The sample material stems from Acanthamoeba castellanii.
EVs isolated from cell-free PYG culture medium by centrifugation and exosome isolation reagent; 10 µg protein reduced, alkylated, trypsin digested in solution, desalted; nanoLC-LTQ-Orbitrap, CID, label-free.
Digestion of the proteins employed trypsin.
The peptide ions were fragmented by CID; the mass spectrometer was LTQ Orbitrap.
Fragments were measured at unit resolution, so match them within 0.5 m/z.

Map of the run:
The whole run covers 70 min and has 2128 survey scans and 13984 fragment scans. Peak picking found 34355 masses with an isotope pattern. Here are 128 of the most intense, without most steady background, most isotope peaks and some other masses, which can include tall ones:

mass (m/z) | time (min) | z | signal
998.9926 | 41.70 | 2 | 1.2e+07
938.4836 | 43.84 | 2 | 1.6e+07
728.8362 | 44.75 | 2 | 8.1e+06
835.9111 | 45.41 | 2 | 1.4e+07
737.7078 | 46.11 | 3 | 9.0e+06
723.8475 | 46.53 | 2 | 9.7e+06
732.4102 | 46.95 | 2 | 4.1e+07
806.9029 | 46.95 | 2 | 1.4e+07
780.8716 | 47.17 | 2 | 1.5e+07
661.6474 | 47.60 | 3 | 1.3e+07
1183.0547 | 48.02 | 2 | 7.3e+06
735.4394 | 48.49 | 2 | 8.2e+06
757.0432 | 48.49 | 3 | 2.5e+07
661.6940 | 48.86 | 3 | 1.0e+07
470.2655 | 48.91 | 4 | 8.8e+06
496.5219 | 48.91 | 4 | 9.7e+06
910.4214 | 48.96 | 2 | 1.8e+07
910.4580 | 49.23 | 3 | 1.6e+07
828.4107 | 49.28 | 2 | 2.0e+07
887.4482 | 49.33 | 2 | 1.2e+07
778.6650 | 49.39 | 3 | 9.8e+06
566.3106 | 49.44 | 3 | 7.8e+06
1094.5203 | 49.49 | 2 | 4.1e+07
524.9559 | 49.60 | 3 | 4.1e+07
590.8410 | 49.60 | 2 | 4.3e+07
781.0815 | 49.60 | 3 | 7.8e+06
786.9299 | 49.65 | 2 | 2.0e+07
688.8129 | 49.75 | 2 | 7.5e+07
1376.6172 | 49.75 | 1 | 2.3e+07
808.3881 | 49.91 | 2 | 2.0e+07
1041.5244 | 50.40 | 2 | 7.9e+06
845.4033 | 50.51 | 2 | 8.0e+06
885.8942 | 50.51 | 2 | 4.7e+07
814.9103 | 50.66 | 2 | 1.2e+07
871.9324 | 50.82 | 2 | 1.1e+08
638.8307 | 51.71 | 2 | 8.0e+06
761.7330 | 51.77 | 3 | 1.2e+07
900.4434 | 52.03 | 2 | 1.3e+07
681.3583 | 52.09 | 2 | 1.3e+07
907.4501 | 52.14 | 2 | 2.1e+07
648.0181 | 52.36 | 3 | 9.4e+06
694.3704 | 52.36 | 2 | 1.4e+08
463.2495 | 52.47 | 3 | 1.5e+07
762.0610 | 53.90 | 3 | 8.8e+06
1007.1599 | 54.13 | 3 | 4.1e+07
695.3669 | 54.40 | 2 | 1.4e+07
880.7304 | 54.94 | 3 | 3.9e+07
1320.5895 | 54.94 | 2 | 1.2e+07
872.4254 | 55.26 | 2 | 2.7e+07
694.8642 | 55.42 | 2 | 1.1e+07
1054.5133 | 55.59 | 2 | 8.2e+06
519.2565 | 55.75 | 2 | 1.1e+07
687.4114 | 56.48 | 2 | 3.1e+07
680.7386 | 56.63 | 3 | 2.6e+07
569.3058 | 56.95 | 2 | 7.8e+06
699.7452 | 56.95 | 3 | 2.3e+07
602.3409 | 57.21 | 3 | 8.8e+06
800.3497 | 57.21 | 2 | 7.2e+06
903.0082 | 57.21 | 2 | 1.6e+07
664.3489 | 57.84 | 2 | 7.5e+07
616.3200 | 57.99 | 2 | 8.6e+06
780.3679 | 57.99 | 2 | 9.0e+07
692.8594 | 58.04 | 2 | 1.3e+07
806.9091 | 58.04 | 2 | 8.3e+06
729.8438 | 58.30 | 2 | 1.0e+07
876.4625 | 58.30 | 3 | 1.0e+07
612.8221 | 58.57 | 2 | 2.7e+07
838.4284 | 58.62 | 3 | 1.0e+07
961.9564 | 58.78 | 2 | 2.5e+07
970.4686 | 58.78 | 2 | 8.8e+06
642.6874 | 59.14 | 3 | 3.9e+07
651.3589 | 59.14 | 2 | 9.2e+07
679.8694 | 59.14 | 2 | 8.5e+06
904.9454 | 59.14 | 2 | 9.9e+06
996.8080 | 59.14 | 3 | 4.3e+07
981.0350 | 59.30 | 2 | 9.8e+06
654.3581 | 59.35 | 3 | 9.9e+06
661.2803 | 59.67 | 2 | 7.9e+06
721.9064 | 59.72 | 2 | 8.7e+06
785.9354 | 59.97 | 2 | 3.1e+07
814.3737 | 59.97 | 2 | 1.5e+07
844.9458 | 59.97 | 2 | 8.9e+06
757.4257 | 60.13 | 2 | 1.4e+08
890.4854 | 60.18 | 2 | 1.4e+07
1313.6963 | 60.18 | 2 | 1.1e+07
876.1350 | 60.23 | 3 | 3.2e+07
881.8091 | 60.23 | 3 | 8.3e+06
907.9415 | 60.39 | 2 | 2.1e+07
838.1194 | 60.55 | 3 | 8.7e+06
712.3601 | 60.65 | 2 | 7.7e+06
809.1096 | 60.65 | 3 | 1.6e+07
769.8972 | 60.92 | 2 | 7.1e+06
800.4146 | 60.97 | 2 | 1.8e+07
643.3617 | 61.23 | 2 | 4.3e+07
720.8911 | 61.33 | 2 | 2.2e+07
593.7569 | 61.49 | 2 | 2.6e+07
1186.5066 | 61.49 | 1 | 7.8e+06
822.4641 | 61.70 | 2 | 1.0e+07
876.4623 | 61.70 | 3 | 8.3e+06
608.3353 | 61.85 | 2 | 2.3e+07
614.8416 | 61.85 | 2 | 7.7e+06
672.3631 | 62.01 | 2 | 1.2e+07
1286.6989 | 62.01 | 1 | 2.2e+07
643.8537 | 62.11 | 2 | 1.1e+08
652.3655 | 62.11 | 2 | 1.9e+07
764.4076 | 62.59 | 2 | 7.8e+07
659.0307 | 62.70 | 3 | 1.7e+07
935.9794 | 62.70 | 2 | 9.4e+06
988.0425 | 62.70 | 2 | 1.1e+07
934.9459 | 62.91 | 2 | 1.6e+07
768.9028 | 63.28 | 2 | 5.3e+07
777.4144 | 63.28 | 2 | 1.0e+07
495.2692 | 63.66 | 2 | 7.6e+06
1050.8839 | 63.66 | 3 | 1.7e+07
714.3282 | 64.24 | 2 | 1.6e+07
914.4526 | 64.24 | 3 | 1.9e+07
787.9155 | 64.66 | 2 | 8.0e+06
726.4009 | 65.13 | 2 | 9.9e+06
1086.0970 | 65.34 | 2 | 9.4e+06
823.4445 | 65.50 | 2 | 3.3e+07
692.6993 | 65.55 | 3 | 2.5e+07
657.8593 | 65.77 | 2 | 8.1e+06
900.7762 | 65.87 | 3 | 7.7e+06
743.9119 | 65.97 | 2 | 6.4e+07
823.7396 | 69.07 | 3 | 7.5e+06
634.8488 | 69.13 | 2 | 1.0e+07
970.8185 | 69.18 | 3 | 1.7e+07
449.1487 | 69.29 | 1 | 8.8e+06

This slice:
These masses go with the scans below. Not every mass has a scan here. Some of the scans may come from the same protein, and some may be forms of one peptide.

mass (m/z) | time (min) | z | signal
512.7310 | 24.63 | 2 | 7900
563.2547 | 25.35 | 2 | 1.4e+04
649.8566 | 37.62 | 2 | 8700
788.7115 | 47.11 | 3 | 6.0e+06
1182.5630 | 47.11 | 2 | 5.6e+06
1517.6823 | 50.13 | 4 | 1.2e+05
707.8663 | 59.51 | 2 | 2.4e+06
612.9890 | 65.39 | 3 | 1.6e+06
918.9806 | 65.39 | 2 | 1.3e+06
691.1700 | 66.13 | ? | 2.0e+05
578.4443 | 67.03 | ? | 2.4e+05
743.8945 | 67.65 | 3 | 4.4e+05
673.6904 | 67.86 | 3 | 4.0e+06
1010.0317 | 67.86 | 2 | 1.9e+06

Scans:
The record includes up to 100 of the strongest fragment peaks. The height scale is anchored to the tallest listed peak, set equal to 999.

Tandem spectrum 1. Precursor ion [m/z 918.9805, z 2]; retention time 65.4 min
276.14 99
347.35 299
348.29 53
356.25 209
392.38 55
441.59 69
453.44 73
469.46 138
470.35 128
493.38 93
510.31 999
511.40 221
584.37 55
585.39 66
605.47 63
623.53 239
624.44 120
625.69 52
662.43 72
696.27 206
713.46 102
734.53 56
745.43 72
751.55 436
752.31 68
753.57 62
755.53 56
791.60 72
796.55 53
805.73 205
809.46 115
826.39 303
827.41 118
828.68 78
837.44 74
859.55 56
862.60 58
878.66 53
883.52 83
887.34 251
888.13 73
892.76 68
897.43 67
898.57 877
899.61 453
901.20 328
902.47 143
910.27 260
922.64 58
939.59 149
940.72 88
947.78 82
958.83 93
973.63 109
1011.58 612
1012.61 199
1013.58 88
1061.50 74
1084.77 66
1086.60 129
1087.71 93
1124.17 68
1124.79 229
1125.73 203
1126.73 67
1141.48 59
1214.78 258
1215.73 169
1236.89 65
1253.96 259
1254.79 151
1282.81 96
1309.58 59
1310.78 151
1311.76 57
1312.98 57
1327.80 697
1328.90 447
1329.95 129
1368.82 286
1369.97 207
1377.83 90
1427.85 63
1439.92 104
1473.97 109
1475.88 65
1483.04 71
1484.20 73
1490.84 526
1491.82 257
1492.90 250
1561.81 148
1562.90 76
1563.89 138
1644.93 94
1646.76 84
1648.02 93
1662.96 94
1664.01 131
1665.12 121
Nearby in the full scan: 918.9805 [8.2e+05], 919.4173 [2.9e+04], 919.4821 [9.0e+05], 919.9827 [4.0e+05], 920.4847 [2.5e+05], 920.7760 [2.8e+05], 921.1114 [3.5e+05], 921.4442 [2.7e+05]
Peptide: INQLDELIM(ox)QLYATR
ID confidence: toss-up, 50%
Not ruled out: INQLDELLM(ox)QLYATR [toss-up, 50%]
The sequence fits with Ile and with Leu.
Identified fragments (best match):
- y4, 510.31
- y7, 898.57
- b11, 1327.80
- y8, 1011.58
- b12, 1490.84
- y7 isotope, 899.61
- b11 isotope, 1328.90
- y6, 751.55
- b7, 826.39
- y3, 347.35
- y11, 1368.82
- p-H2O 2+, 910.27
- y10, 1253.96
- b10, 1214.78
- b12 isotope, 1491.82
- y5, 623.53
- y9, 1124.79
- y4 isotope, 511.40
- b3, 356.25
- y11 isotope, 1369.97
- b6-NH3, 696.27
- y13 2+, 805.73
- y9 isotope, 1125.73
- y8 isotope, 1012.61
- b10 isotope, 1215.73
- y10 isotope, 1254.79
- b11-NH3, 1310.78
- b8, 939.59
- b13, 1561.81
- b4, 469.46
- b9, 1086.60
- y5 isotope, 624.44
- b7 isotope, 827.41
- b7-NH3, 809.46
- b12-NH3, 1473.97
- b6, 713.46
- y2, 276.14
- b14, 1662.96
- b14-H2O, 1644.93
- b9 isotope, 1087.71
- y4-NH3, 493.38
- b8 isotope, 940.72
- b13 isotope, 1562.90
- y10-NH3, 1236.89
- y5-H2O, 605.47
- y14 2+, 862.60
- b8-NH3, 922.64
- b11-NH3 isotope, 1311.76
- y6-NH3, 734.53
- b5, 584.37

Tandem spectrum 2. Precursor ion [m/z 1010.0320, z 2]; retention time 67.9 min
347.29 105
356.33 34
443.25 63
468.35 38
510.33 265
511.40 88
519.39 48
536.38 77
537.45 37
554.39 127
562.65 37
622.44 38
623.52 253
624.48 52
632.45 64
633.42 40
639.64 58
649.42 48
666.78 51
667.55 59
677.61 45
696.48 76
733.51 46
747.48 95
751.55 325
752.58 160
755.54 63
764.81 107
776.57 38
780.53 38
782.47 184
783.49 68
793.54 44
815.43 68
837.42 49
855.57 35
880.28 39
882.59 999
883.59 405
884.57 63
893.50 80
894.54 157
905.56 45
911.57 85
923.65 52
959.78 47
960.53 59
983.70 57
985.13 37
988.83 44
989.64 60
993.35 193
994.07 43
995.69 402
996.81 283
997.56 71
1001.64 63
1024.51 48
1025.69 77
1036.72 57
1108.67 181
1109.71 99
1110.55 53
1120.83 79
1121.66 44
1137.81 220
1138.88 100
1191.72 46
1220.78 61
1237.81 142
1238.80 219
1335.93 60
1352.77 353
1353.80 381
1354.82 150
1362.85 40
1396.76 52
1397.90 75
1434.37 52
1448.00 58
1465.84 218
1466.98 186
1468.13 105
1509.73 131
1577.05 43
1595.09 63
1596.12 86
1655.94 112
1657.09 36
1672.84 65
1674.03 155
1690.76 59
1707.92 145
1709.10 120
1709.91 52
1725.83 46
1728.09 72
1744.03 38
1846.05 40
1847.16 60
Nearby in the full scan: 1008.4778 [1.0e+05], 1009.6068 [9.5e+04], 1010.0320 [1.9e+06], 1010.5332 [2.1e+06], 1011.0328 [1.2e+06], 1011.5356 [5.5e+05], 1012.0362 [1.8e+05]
Peptide: TPINQLDELIMQLYATR
ID confidence: toss-up, 50%
Not ruled out: TPINQLDELLMQLYATR [toss-up, 50%]
The sequence fits with Ile and with Leu.
Identified fragments (best match):
- y7, 882.59
- y7 isotope, 883.59
- y8, 995.69
- y11, 1352.77
- y6, 751.55
- y8 isotope, 996.81
- y4, 510.33
- y5, 623.52
- b10, 1137.81
- y12, 1465.84
- y12 isotope, 1466.98
- b7, 782.47
- y9, 1108.67
- y6 isotope, 752.58
- b8-NH3, 894.54
- y14, 1707.92
- y10, 1237.81
- b5, 554.39
- y14 isotope, 1709.10
- b14-NH3, 1655.94
- y3, 347.29
- b10 isotope, 1138.88
- y9 isotope, 1109.71
- y4 isotope, 511.40
- b8, 911.57
- b8-H2O, 893.50
- b5-H2O, 536.38
- b7 isotope, 783.49
- b14, 1672.84
- y10-NH3, 1220.78
- b6, 667.55
- y5 isotope, 624.48
- b12, 1396.76
- b9, 1024.51
- b6-H2O, 649.42
- y16 2+, 959.78
- b15, 1744.03
- b14-NH3 isotope, 1657.09

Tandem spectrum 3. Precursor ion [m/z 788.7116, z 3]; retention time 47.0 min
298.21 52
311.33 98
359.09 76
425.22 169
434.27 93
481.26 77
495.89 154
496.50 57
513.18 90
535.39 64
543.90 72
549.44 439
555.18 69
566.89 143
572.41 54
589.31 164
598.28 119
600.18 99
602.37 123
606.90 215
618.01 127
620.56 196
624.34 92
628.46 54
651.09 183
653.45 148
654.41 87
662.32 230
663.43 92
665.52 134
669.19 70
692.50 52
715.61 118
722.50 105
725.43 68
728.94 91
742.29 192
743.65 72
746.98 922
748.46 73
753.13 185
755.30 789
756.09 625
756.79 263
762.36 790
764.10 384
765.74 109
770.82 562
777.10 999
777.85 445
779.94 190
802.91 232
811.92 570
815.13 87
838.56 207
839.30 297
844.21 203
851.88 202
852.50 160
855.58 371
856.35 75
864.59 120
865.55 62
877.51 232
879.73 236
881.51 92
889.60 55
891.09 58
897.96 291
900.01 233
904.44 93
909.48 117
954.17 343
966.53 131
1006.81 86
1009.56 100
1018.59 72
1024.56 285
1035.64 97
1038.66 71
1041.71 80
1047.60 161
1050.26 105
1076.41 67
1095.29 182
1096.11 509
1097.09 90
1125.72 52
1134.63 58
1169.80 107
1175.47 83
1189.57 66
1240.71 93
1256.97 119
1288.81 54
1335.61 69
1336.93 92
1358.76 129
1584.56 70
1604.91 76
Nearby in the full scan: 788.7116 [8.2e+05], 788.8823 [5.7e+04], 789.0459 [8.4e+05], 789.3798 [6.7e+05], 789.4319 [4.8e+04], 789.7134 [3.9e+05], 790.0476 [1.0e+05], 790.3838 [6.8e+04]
Peptide: SLEQLGNLPEASTC(cam)TTLDC(cam)VR
ID confidence: near certain, 99%
Not ruled out: n/a
Identified fragments:
- y13 2+, 755.30
- y14 2+, 811.92
- y4, 549.44
- b8, 855.58
- y17 2+, 954.17
- y8, 1024.56
- y5, 662.32
- y10 2+, 606.90
- b8-NH3, 838.56
- b16 2+, 851.88
- b12 2+, 620.56
- b7 or b14-H2O 2+, 742.29
- y7, 864.59
- y3, 434.27
- y5 isotope, 663.43
- y14-H2O, 1604.91
- b7-NH3, 725.43
- y7 isotope, 865.55
- b11-H2O, 1134.63
- b6, 628.46
- y9, 1125.72

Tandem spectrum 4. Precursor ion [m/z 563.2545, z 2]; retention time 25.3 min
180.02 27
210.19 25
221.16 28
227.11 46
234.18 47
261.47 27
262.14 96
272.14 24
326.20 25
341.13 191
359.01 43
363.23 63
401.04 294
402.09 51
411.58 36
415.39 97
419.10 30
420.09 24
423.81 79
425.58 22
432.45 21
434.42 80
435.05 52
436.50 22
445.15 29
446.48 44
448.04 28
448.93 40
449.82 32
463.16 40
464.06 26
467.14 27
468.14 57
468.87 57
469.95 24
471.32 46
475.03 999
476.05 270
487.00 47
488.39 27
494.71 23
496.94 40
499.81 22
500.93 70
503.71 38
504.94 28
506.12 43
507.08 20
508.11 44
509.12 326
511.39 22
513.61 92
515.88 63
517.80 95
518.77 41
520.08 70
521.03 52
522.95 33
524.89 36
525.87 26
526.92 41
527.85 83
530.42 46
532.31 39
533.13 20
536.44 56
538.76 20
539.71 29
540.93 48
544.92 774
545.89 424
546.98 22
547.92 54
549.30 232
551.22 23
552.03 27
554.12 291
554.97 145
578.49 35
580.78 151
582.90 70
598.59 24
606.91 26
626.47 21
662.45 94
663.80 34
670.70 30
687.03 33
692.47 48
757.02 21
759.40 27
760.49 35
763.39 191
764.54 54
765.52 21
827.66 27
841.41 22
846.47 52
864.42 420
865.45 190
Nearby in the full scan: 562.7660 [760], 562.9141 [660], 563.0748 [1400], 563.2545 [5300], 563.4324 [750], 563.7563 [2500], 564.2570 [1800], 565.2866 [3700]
Relative to scan 3, the neutral mass is about 1238.62 Da lighter. Shared peaks include that scan's y3, y4, y5 and y7.
Peptide: TC(cam)TTLDC(cam)VR
ID confidence: very likely, 95%
Not ruled out: n/a
Identified fragments:
- y7, 864.42
- p-H2O 2+, 554.12
- y4, 549.30
- y6, 763.39
- y7 isotope, 865.45
- b2, 262.14
- y5, 662.45
- y3, 434.42
- b3, 363.23
- y6 isotope, 764.54
- y7-H2O, 846.47
- a2, 234.18
- y4-NH3, 532.31

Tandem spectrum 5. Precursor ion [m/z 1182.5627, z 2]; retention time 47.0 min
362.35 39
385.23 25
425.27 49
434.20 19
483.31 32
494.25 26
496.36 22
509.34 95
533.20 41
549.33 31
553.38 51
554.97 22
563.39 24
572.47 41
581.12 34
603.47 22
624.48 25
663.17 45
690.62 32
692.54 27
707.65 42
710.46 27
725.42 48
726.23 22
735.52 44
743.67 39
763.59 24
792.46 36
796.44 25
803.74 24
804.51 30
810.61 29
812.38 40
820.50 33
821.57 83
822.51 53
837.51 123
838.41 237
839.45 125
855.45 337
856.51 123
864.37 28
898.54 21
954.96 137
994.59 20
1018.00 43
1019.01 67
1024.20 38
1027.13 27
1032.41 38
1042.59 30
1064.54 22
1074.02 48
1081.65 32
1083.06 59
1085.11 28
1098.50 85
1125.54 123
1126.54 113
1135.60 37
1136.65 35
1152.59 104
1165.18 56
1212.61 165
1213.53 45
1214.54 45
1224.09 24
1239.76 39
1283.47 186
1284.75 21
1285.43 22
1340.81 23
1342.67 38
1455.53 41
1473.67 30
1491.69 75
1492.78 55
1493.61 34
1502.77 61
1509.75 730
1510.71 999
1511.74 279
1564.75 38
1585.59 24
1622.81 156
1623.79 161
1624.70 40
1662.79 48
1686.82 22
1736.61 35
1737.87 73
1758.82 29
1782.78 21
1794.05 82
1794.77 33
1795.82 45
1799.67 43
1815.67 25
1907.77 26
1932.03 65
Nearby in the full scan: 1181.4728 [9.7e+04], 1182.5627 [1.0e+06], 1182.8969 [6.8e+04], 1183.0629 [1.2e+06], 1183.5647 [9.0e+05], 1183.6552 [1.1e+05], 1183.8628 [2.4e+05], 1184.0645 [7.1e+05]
Same neutral mass as scan 3, at another charge and at about the same time. Recurring here: scan 3's b8, y3, y4, y7 and y9.
Peptide: SLEQLGNLPEASTC(cam)TTLDC(cam)VR
ID confidence: near certain, 99%
Not ruled out: n/a
Identified fragments:
- y13, 1509.75
- b8, 855.45
- b8-NH3, 838.41
- y11, 1283.47
- y10, 1212.61
- y14 isotope, 1623.79
- y14, 1622.81
- b8-NH3 isotope, 839.45
- b8 isotope, 856.51
- b8-H2O, 837.51
- y9, 1125.54
- b11, 1152.59
- y16, 1794.05
- y13-H2O, 1491.69
- b5-H2O, 553.38
- b7-NH3, 725.42
- y10 isotope, 1213.53
- y18 2+, 1018.00
- b12, 1239.76
- b11-NH3, 1135.60
- b10, 1081.65
- y4, 549.33
- y7, 864.37
- b13, 1340.81
- b10-NH3, 1064.54
- b7-NH3 isotope, 726.23
- y3, 434.20

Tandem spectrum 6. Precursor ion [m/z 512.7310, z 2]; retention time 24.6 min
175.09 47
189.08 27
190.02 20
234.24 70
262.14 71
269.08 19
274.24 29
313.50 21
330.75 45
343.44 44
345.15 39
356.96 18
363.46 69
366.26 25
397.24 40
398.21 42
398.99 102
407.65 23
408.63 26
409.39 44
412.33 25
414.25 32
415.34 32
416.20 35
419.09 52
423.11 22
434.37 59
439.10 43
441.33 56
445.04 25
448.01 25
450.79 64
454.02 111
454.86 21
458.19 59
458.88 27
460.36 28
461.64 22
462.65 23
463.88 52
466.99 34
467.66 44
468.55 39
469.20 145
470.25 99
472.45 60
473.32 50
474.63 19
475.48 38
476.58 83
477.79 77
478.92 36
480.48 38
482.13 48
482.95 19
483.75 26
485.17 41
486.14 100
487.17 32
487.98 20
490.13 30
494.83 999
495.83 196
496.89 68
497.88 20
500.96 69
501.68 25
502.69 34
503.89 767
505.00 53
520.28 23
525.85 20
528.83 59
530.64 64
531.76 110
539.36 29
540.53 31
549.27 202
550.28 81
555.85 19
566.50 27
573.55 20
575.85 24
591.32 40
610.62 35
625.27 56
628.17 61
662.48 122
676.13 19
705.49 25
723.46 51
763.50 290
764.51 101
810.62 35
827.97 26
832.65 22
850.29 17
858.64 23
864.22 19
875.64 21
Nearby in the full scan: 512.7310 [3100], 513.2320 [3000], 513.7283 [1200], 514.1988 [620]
Against scan 4, this peptide measures about 101.05 Da lighter. Recurring here: that scan's y3, y4, y5 and y6. Shifted by that mass: scan 4's b3 to 262.14 (b2 here).
Peptide: C(cam)TTLDC(cam)VR
ID confidence: near certain, 99%
Not ruled out: n/a
Identified fragments:
- p-H2O 2+, 503.89
- y6, 763.50
- y4, 549.27
- y5, 662.48
- y6 isotope, 764.51
- y4 isotope, 550.28
- b2, 262.14
- a2, 234.24
- y3, 434.37
- b5, 591.32
- b3-H2O, 345.15
- y2, 274.24

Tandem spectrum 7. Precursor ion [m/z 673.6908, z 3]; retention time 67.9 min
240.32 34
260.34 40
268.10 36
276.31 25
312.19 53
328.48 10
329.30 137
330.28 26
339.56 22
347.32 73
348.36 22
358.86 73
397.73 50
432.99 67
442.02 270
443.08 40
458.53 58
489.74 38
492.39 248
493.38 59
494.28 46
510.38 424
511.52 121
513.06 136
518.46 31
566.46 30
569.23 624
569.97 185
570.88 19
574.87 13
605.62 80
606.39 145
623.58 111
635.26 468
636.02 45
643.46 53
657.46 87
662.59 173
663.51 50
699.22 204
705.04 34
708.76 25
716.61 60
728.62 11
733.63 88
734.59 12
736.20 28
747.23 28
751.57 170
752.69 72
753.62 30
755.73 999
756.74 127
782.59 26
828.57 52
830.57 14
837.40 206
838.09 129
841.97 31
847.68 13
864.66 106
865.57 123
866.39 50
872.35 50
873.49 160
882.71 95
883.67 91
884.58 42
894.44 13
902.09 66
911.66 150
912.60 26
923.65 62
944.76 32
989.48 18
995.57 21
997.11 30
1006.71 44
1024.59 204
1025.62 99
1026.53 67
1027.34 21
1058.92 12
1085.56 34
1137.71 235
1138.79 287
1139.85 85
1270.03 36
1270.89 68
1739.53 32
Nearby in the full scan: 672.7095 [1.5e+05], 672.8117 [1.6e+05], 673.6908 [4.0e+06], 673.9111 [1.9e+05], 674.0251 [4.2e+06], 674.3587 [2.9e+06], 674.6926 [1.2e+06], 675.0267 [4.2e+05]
Peptide: TPINQLDELIMQLYATR
ID confidence: toss-up, 50%
Not ruled out: TPINQLDELLMQLYATR [toss-up, 50%]
The sequence fits with Ile and with Leu.
Identified fragments (best match):
- b13 2+, 755.73
- b10 2+, 569.23
- b11 2+, 635.26
- y4, 510.38
- y7 2+, 442.02
- y4-H2O, 492.39
- b10, 1137.71
- b14 2+, 837.40
- b9, 1024.59
- b12 2+, 699.22
- y6, 751.57
- b8, 911.66
- y5-NH3, 606.39
- y3-H2O, 329.30
- b9 2+, 513.06
- y7-NH3, 865.57
- y4 isotope, 511.52
- y5, 623.58
- y7-H2O, 864.66
- b9 isotope, 1025.62
- y7, 882.71
- y12 2+, 733.63
- y3, 347.32
- y6 isotope, 752.69
- y7-NH3 isotope, 866.39
- b9-H2O, 1006.71
- b7, 782.59
- b8 isotope, 912.60
- y2, 276.31
- y8, 995.57

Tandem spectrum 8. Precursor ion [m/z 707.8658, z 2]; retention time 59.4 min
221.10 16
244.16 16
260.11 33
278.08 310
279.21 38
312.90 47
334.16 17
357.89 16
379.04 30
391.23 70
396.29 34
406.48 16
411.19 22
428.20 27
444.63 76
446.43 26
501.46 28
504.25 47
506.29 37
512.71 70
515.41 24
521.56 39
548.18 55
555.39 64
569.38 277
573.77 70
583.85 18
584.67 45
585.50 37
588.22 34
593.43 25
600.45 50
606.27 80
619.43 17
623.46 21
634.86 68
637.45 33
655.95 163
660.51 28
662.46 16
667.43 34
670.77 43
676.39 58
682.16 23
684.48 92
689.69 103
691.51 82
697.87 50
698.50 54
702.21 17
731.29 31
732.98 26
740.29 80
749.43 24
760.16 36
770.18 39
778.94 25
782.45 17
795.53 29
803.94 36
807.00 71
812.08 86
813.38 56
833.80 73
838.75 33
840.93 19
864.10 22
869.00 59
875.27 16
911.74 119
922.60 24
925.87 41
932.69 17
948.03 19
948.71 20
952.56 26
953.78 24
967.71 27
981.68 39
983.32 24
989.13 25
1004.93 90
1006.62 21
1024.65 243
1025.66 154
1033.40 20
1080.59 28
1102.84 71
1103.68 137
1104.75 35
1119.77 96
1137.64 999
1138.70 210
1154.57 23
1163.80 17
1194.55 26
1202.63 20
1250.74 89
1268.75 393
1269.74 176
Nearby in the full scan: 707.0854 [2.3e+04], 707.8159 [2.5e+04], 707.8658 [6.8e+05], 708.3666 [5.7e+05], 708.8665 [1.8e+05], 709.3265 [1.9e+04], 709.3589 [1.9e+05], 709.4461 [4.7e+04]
Peptide: TPINQLDELIMQ
ID confidence: toss-up, 50%
Not ruled out: TPINQLDELLMQ [toss-up, 50%]
The sequence fits with Ile and with Leu.
Identified fragments (best match):
- b10, 1137.64
- b11, 1268.75
- y2, 278.08
- b9, 1024.65
- b10 isotope, 1138.70
- b11 isotope, 1269.74
- b9 isotope, 1025.66
- y9, 1103.68
- b8, 911.74
- b10-H2O, 1119.77
- b11-H2O, 1250.74
- y3, 391.23
- y4, 504.25
- y9 isotope, 1104.75
- b6, 667.43
- b9-H2O, 1006.62
- b7, 782.45

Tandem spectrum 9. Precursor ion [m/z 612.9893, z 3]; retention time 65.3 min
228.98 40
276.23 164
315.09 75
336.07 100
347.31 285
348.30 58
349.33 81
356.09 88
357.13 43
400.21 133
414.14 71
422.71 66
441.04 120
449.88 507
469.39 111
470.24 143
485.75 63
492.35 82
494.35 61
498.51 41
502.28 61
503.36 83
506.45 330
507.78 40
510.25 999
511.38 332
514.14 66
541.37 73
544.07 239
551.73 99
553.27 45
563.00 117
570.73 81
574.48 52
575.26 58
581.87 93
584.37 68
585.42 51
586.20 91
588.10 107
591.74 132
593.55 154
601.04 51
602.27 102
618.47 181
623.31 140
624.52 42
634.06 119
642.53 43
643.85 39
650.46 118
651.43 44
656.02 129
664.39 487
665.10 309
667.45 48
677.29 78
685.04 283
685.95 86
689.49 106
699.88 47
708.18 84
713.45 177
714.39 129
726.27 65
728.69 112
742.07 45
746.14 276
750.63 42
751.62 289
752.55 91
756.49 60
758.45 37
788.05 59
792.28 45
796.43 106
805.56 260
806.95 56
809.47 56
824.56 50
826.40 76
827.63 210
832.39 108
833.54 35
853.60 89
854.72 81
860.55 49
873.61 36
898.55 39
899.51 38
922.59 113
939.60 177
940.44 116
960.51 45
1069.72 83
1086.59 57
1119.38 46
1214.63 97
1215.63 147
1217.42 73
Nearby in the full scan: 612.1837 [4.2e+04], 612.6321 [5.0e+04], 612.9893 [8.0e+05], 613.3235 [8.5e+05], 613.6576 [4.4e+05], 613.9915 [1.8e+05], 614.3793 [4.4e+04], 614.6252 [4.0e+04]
Peptide: INQLDELIM(ox)QLYATR
ID confidence: toss-up, 50%
Not ruled out: INQLDELLM(ox)QLYATR [toss-up, 50%]
The sequence fits with Ile and with Leu.
Identified fragments (best match):
- y4, 510.25
- y7 2+, 449.88
- b11 2+, 664.39
- y4 isotope, 511.38
- y8 2+, 506.45
- y6, 751.62
- y3, 347.31
- y11 2+, 685.04
- b12 2+, 746.14
- y13 2+, 805.56
- b9 2+, 544.07
- b8, 939.60
- b6, 713.45
- y2, 276.23
- b8 2+, 470.24
- y5, 623.31
- y9 2+, 563.00
- b8 isotope, 940.44
- b4, 469.39
- b10, 1214.63
- y6 isotope, 752.55
- y4-H2O, 492.35
- b5, 584.37
- b9, 1086.59
- b7-NH3, 809.47
- y7, 898.55

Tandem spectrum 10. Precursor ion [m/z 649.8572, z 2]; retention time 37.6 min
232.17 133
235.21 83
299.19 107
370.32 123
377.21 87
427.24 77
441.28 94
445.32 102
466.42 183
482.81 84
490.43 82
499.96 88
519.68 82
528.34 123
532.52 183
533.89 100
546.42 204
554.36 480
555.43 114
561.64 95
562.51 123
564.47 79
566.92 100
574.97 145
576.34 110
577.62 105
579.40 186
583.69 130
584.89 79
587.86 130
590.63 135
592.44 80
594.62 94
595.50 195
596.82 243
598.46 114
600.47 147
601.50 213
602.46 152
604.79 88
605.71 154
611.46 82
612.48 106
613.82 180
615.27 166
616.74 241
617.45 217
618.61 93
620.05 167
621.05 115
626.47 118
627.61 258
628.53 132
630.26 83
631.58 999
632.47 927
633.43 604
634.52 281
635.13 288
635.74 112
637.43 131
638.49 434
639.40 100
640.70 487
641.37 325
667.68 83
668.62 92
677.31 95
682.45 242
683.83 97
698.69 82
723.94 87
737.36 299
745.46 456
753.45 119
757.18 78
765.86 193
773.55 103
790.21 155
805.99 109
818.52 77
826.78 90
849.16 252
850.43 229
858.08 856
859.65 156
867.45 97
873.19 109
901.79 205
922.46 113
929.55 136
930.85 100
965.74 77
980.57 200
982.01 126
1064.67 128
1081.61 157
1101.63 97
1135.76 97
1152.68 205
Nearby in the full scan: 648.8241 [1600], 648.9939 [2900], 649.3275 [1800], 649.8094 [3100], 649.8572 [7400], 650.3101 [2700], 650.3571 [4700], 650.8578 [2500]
Peptide: AQVAALQANLTAQ
ID confidence: near certain, 99%
Not ruled out: n/a
Identified fragments:
- p-H2O 2+, 640.70
- b6, 554.36
- y7, 745.46
- b7, 682.45
- y6, 617.45
- b12, 1152.68
- y5, 546.42
- b10, 980.57
- b11, 1081.61
- y9, 929.55
- b4, 370.32
- y5-H2O, 528.34
- b8, 753.45
- b6 isotope, 555.43
- b3, 299.19
- b9, 867.45
- b5, 441.28
- y6 isotope, 618.61

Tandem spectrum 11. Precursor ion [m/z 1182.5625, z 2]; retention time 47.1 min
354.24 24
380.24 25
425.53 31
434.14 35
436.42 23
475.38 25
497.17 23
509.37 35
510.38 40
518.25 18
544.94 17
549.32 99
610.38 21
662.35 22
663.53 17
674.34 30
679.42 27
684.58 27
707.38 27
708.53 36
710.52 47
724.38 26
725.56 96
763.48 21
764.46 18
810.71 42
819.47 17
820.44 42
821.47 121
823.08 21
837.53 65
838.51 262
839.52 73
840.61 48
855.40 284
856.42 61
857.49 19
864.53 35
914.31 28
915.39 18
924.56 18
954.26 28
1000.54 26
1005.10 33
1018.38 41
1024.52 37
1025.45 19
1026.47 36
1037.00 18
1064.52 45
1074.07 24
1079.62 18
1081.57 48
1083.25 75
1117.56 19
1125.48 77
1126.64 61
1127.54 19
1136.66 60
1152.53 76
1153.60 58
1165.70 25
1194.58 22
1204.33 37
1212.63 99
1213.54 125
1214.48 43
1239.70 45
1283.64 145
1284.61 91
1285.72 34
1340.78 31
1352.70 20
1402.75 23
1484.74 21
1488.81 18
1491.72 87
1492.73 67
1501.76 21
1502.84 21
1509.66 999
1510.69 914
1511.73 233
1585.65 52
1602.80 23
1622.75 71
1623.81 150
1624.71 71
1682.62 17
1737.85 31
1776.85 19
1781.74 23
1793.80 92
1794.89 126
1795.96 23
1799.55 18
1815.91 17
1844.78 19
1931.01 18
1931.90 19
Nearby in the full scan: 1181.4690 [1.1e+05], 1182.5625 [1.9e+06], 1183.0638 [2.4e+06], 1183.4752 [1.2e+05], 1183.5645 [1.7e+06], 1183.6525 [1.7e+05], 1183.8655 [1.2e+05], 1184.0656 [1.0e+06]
Same precursor as scan 5 and at about the same time. Recurring here: that scan's y4, y7, y9, y10, y11, y13, y14 and y16.
Peptide: SLEQLGNLPEASTC(cam)TTLDC(cam)VR
ID confidence: near certain, 99%
Not ruled out: n/a
Identified fragments:
- y13, 1509.66
- y13 isotope, 1510.69
- b8, 855.40
- b8-NH3, 838.51
- y11, 1283.64
- y16 isotope, 1794.89
- y10, 1212.63
- y4, 549.32
- y16, 1793.80
- y11 isotope, 1284.61
- y13-H2O, 1491.72
- y9, 1125.48
- b11, 1152.53
- b8-NH3 isotope, 839.52
- y14, 1622.75
- b8-H2O, 837.53
- y9 isotope, 1126.64
- b8 isotope, 856.42
- b11 isotope, 1153.60
- b10, 1081.57
- b12, 1239.70
- b10-NH3, 1064.52
- y8, 1024.52
- y3, 434.14
- y7, 864.53
- b13, 1340.78
- b7-H2O, 724.38
- y5, 662.35
- y10-H2O, 1194.58
- y6, 763.48
- b6-H2O, 610.38
- y8 isotope, 1025.45
- b17, 1815.91

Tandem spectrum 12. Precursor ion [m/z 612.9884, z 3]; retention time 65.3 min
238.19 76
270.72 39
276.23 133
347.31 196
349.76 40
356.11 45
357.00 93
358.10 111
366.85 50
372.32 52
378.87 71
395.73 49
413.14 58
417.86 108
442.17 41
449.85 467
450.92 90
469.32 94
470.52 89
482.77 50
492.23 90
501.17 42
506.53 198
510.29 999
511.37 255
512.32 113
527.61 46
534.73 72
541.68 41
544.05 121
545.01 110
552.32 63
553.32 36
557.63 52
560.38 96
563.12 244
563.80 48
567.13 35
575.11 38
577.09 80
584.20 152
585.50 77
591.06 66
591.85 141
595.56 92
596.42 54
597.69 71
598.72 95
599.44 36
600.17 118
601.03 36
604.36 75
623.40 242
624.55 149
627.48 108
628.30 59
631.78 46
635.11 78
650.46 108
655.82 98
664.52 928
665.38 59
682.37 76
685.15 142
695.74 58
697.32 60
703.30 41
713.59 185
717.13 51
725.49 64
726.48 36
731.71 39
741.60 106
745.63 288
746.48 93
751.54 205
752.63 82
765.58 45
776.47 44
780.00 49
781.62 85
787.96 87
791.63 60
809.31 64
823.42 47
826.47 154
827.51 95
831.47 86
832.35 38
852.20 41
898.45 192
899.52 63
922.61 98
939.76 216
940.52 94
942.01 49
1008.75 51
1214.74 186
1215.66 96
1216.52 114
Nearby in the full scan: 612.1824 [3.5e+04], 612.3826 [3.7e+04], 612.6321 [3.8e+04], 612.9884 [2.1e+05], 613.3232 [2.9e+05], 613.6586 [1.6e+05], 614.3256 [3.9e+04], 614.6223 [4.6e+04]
Peptide: INQLDELIM(ox)QLYATR
ID confidence: toss-up, 50%
Not ruled out: INQLDELLM(ox)QLYATR [toss-up, 50%]
The sequence fits with Ile and with Leu.
Identified fragments (best match):
- y4, 510.29
- b11 2+, 664.52
- y7 2+, 449.85
- y4 isotope, 511.37
- y9 2+, 563.12
- y5, 623.40
- b8, 939.76
- y6, 751.54
- y8 2+, 506.53
- y3, 347.31
- y7, 898.45
- b10, 1214.74
- b6, 713.59
- b7, 826.47
- b5, 584.20
- y11 2+, 685.15
- y2, 276.23
- b9 2+, 544.05
- y10 2+, 627.48
- y12 2+, 741.60
- b10 isotope, 1215.66
- b7 isotope, 827.51
- b4, 469.32
- y4-H2O, 492.23
- b13 2+, 781.62
- y6 isotope, 752.63
- y7 isotope, 899.52
- b3, 356.11

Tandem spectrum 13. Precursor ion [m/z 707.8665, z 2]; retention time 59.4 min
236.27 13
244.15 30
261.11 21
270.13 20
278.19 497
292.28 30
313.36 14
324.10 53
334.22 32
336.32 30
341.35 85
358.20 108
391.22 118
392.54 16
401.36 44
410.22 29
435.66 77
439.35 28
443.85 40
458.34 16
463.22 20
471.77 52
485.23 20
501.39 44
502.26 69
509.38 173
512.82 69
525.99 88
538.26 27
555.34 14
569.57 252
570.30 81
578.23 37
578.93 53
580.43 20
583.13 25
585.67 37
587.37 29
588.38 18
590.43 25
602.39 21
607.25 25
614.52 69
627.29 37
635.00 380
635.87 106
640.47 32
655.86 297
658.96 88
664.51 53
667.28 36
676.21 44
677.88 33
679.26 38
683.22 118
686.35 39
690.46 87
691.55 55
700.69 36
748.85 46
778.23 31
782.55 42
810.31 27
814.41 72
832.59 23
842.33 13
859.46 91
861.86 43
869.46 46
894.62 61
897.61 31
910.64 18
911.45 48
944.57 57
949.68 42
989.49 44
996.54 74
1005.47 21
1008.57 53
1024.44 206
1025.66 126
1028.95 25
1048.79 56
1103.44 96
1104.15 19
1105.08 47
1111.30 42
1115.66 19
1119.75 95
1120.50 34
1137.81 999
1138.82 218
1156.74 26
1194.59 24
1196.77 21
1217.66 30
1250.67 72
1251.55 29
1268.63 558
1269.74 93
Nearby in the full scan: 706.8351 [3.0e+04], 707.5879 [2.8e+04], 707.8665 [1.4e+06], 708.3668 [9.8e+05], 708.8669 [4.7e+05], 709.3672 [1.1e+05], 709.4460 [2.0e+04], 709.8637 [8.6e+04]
Peptide: TPINQLDELIMQ
ID confidence: toss-up, 50%
Not ruled out: TPINQLDELLMQ [toss-up, 50%]
The sequence fits with Ile and with Leu.
Identified fragments (best match):
- b10, 1137.81
- b11, 1268.63
- y2, 278.19
- b10 isotope, 1138.82
- b9, 1024.44
- y3, 391.22
- y9, 1103.44
- b10-H2O, 1119.75
- b11 isotope, 1269.74
- b11-H2O, 1250.67
- b8, 911.45
- y8, 989.49
- b7, 782.55
- b6, 667.28
- b10-NH3, 1120.50
- y2-NH3, 261.11

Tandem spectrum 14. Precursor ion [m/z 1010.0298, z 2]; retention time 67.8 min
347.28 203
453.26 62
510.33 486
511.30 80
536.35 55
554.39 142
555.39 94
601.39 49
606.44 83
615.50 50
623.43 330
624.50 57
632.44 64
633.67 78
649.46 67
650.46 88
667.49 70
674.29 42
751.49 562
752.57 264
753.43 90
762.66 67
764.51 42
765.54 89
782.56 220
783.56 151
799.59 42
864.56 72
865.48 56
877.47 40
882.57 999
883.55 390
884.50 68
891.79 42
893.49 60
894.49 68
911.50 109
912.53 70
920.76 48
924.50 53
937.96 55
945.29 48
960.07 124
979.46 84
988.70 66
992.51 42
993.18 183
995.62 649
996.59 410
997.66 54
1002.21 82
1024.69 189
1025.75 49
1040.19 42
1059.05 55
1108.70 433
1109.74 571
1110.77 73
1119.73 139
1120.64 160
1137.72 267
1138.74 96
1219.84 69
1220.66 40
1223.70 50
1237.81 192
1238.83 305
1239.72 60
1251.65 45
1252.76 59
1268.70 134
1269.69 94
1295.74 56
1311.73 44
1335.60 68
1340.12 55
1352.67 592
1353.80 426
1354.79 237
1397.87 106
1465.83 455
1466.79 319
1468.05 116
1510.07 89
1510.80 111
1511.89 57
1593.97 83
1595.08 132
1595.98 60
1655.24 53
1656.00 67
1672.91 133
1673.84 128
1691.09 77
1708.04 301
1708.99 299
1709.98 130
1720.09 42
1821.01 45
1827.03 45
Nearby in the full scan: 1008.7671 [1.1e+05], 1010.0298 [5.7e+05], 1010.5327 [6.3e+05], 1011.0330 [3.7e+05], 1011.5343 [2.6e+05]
Peptide: TPINQLDELIMQLYATR
ID confidence: toss-up, 50%
Not ruled out: TPINQLDELLMQLYATR [toss-up, 50%]
The sequence fits with Ile and with Leu.
Identified fragments (best match):
- y7, 882.57
- y8, 995.62
- y11, 1352.67
- y6, 751.49
- y4, 510.33
- y12, 1465.83
- y9, 1108.70
- y11 isotope, 1353.80
- y8 isotope, 996.59
- y7 isotope, 883.55
- y5, 623.43
- y12 isotope, 1466.79
- y14, 1708.04
- y14 isotope, 1708.99
- b10, 1137.72
- y6 isotope, 752.57
- b7, 782.56
- y3, 347.28
- y10, 1237.81
- b9, 1024.69
- b10-NH3, 1120.64
- b5, 554.39
- b10-H2O, 1119.73
- b11, 1268.70
- b14, 1672.91
- b14 isotope, 1673.84
- b8, 911.50
- b10 isotope, 1138.74
- b11 isotope, 1269.69
- b7-NH3, 765.54
- b6-NH3, 650.46
- y5-NH3, 606.44
- y13, 1593.97
- y4 isotope, 511.30
- y7-H2O, 864.56
- b6, 667.49
- b8 isotope, 912.53
- y10-H2O, 1219.84
- b8-NH3, 894.49
- b14-NH3, 1656.00
- b6-H2O, 649.46
- b8-H2O, 893.49
- y5 isotope, 624.50
- b5-H2O, 536.35
- b9 isotope, 1025.75
- b11-NH3, 1251.65
- y15, 1821.01
- b16-H2O, 1827.03
- b7-H2O, 764.51

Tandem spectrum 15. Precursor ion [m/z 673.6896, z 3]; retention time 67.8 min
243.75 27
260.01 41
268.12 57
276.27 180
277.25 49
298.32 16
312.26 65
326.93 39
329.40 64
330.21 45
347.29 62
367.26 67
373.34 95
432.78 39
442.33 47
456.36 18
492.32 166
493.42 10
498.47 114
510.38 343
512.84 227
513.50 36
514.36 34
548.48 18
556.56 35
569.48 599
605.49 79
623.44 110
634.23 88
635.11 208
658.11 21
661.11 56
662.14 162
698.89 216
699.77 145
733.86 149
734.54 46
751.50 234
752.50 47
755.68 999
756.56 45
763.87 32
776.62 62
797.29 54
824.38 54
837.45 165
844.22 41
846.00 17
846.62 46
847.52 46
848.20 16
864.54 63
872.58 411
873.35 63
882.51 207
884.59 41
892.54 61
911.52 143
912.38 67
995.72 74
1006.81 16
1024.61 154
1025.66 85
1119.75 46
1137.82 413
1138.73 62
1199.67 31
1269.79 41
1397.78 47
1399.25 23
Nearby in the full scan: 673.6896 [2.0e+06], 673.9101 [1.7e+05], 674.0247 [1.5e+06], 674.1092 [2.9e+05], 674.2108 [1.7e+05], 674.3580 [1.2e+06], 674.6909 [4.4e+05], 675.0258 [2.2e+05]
Peptide: TPINQLDELIMQLYATR
ID confidence: toss-up, 50%
Not ruled out: TPINQLDELLMQLYATR [toss-up, 50%]
The sequence fits with Ile and with Leu.
Identified fragments (best match):
- b13 2+, 755.68
- b10 2+, 569.48
- b10, 1137.82
- b15 2+, 872.58
- y4, 510.38
- y6, 751.50
- b9 2+, 512.84
- b12 2+, 698.89
- b11 2+, 635.11
- y7, 882.51
- y2, 276.27
- y4-H2O, 492.32
- b9, 1024.61
- y12 2+, 733.86
- b8, 911.52
- y8 2+, 498.47
- y5, 623.44
- b9 isotope, 1025.66
- y5-H2O, 605.49
- y8, 995.72
- b8 isotope, 912.38
- b3, 312.26
- y7-H2O, 864.54
- b10 isotope, 1138.73
- y3, 347.29
- y6 isotope, 752.50
- b10-H2O, 1119.75
- y6-NH3, 734.54
- y4-H2O isotope, 493.42

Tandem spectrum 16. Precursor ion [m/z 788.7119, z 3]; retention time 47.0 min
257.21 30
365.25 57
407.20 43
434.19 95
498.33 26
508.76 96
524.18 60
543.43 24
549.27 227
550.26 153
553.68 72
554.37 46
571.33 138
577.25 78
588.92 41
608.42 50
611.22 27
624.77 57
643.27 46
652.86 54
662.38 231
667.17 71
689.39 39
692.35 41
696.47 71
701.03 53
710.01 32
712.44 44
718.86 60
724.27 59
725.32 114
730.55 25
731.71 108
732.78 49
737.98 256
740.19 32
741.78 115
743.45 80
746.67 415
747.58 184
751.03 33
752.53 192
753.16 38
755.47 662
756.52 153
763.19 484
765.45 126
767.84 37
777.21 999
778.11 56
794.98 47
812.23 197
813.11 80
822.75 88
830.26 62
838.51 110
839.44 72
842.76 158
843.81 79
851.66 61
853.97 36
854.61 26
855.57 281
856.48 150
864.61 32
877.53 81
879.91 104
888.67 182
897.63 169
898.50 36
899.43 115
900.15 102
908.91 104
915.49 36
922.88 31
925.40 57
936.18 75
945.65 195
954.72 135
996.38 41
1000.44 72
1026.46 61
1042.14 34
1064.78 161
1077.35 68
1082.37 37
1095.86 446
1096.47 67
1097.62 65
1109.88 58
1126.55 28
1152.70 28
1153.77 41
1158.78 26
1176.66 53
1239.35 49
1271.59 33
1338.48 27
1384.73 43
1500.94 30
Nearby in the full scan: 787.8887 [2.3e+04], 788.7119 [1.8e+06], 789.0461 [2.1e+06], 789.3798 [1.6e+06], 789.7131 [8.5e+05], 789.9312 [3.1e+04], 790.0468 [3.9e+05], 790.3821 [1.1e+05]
Same precursor as scan 3 and at about the same time. Shared peaks include scan 3's b8, y3, y4, y5, y13 2+ and y14 2+.
Peptide: SLEQLGNLPEASTC(cam)TTLDC(cam)VR
ID confidence: near certain, 99%
Not ruled out: n/a
Identified fragments:
- y13 2+, 755.47
- b20 2+, 1095.86
- b8, 855.57
- y5, 662.38
- y4, 549.27
- y14 2+, 812.23
- y16-H2O 2+, 888.67
- y16 2+, 897.63
- b8 isotope, 856.48
- b5, 571.33
- b17-H2O 2+, 899.43
- b14-H2O 2+, 741.78
- b7-NH3, 725.32
- b8-NH3, 838.51
- b17 2+, 908.91
- y3, 434.19
- b8-NH3 isotope, 839.44
- b14 2+, 751.03
- y2-NH3, 257.21
- b11, 1152.70

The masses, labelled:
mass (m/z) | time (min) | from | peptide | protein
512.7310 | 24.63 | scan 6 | C(cam)TTLDC(cam)VR | Chorismate mutase subfamily protein (L8GTD0)
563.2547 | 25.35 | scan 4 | TC(cam)TTLDC(cam)VR | Chorismate mutase subfamily protein (L8GTD0)
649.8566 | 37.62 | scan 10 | AQVAALQANLTAQ | Chorismate mutase subfamily protein (L8GTD0)
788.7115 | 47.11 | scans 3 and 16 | SLEQLGNLPEASTC(cam)TTLDC(cam)VR | Chorismate mutase subfamily protein (L8GTD0)
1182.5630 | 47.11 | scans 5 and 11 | SLEQLGNLPEASTC(cam)TTLDC(cam)VR | Chorismate mutase subfamily protein (L8GTD0)
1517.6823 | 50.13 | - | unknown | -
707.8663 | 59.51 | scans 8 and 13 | TPINQLDELIMQ (I or L uncertain) | Chorismate mutase subfamily protein (L8GTD0)
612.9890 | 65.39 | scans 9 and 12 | INQLDELIM(ox)QLYATR (I or L uncertain) | Chorismate mutase subfamily protein (L8GTD0)
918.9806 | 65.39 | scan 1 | INQLDELIM(ox)QLYATR (I or L uncertain) | Chorismate mutase subfamily protein (L8GTD0)
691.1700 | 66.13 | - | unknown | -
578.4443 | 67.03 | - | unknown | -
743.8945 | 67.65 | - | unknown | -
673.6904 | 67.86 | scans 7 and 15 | TPINQLDELIMQLYATR (I or L uncertain) | Chorismate mutase subfamily protein (L8GTD0)
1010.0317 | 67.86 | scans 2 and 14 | TPINQLDELIMQLYATR (I or L uncertain) | Chorismate mutase subfamily protein (L8GTD0)

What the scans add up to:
- Scans 1, 2, 3, 4, 5, 6, 7, 8, 9, 10, 11, 12, 13, 14, 15 and 16: 7 peptides of Chorismate mutase subfamily protein (ACA1_187750, L8GTD0). These scans cover residues 46-58 and 78-115 of its 197 residues.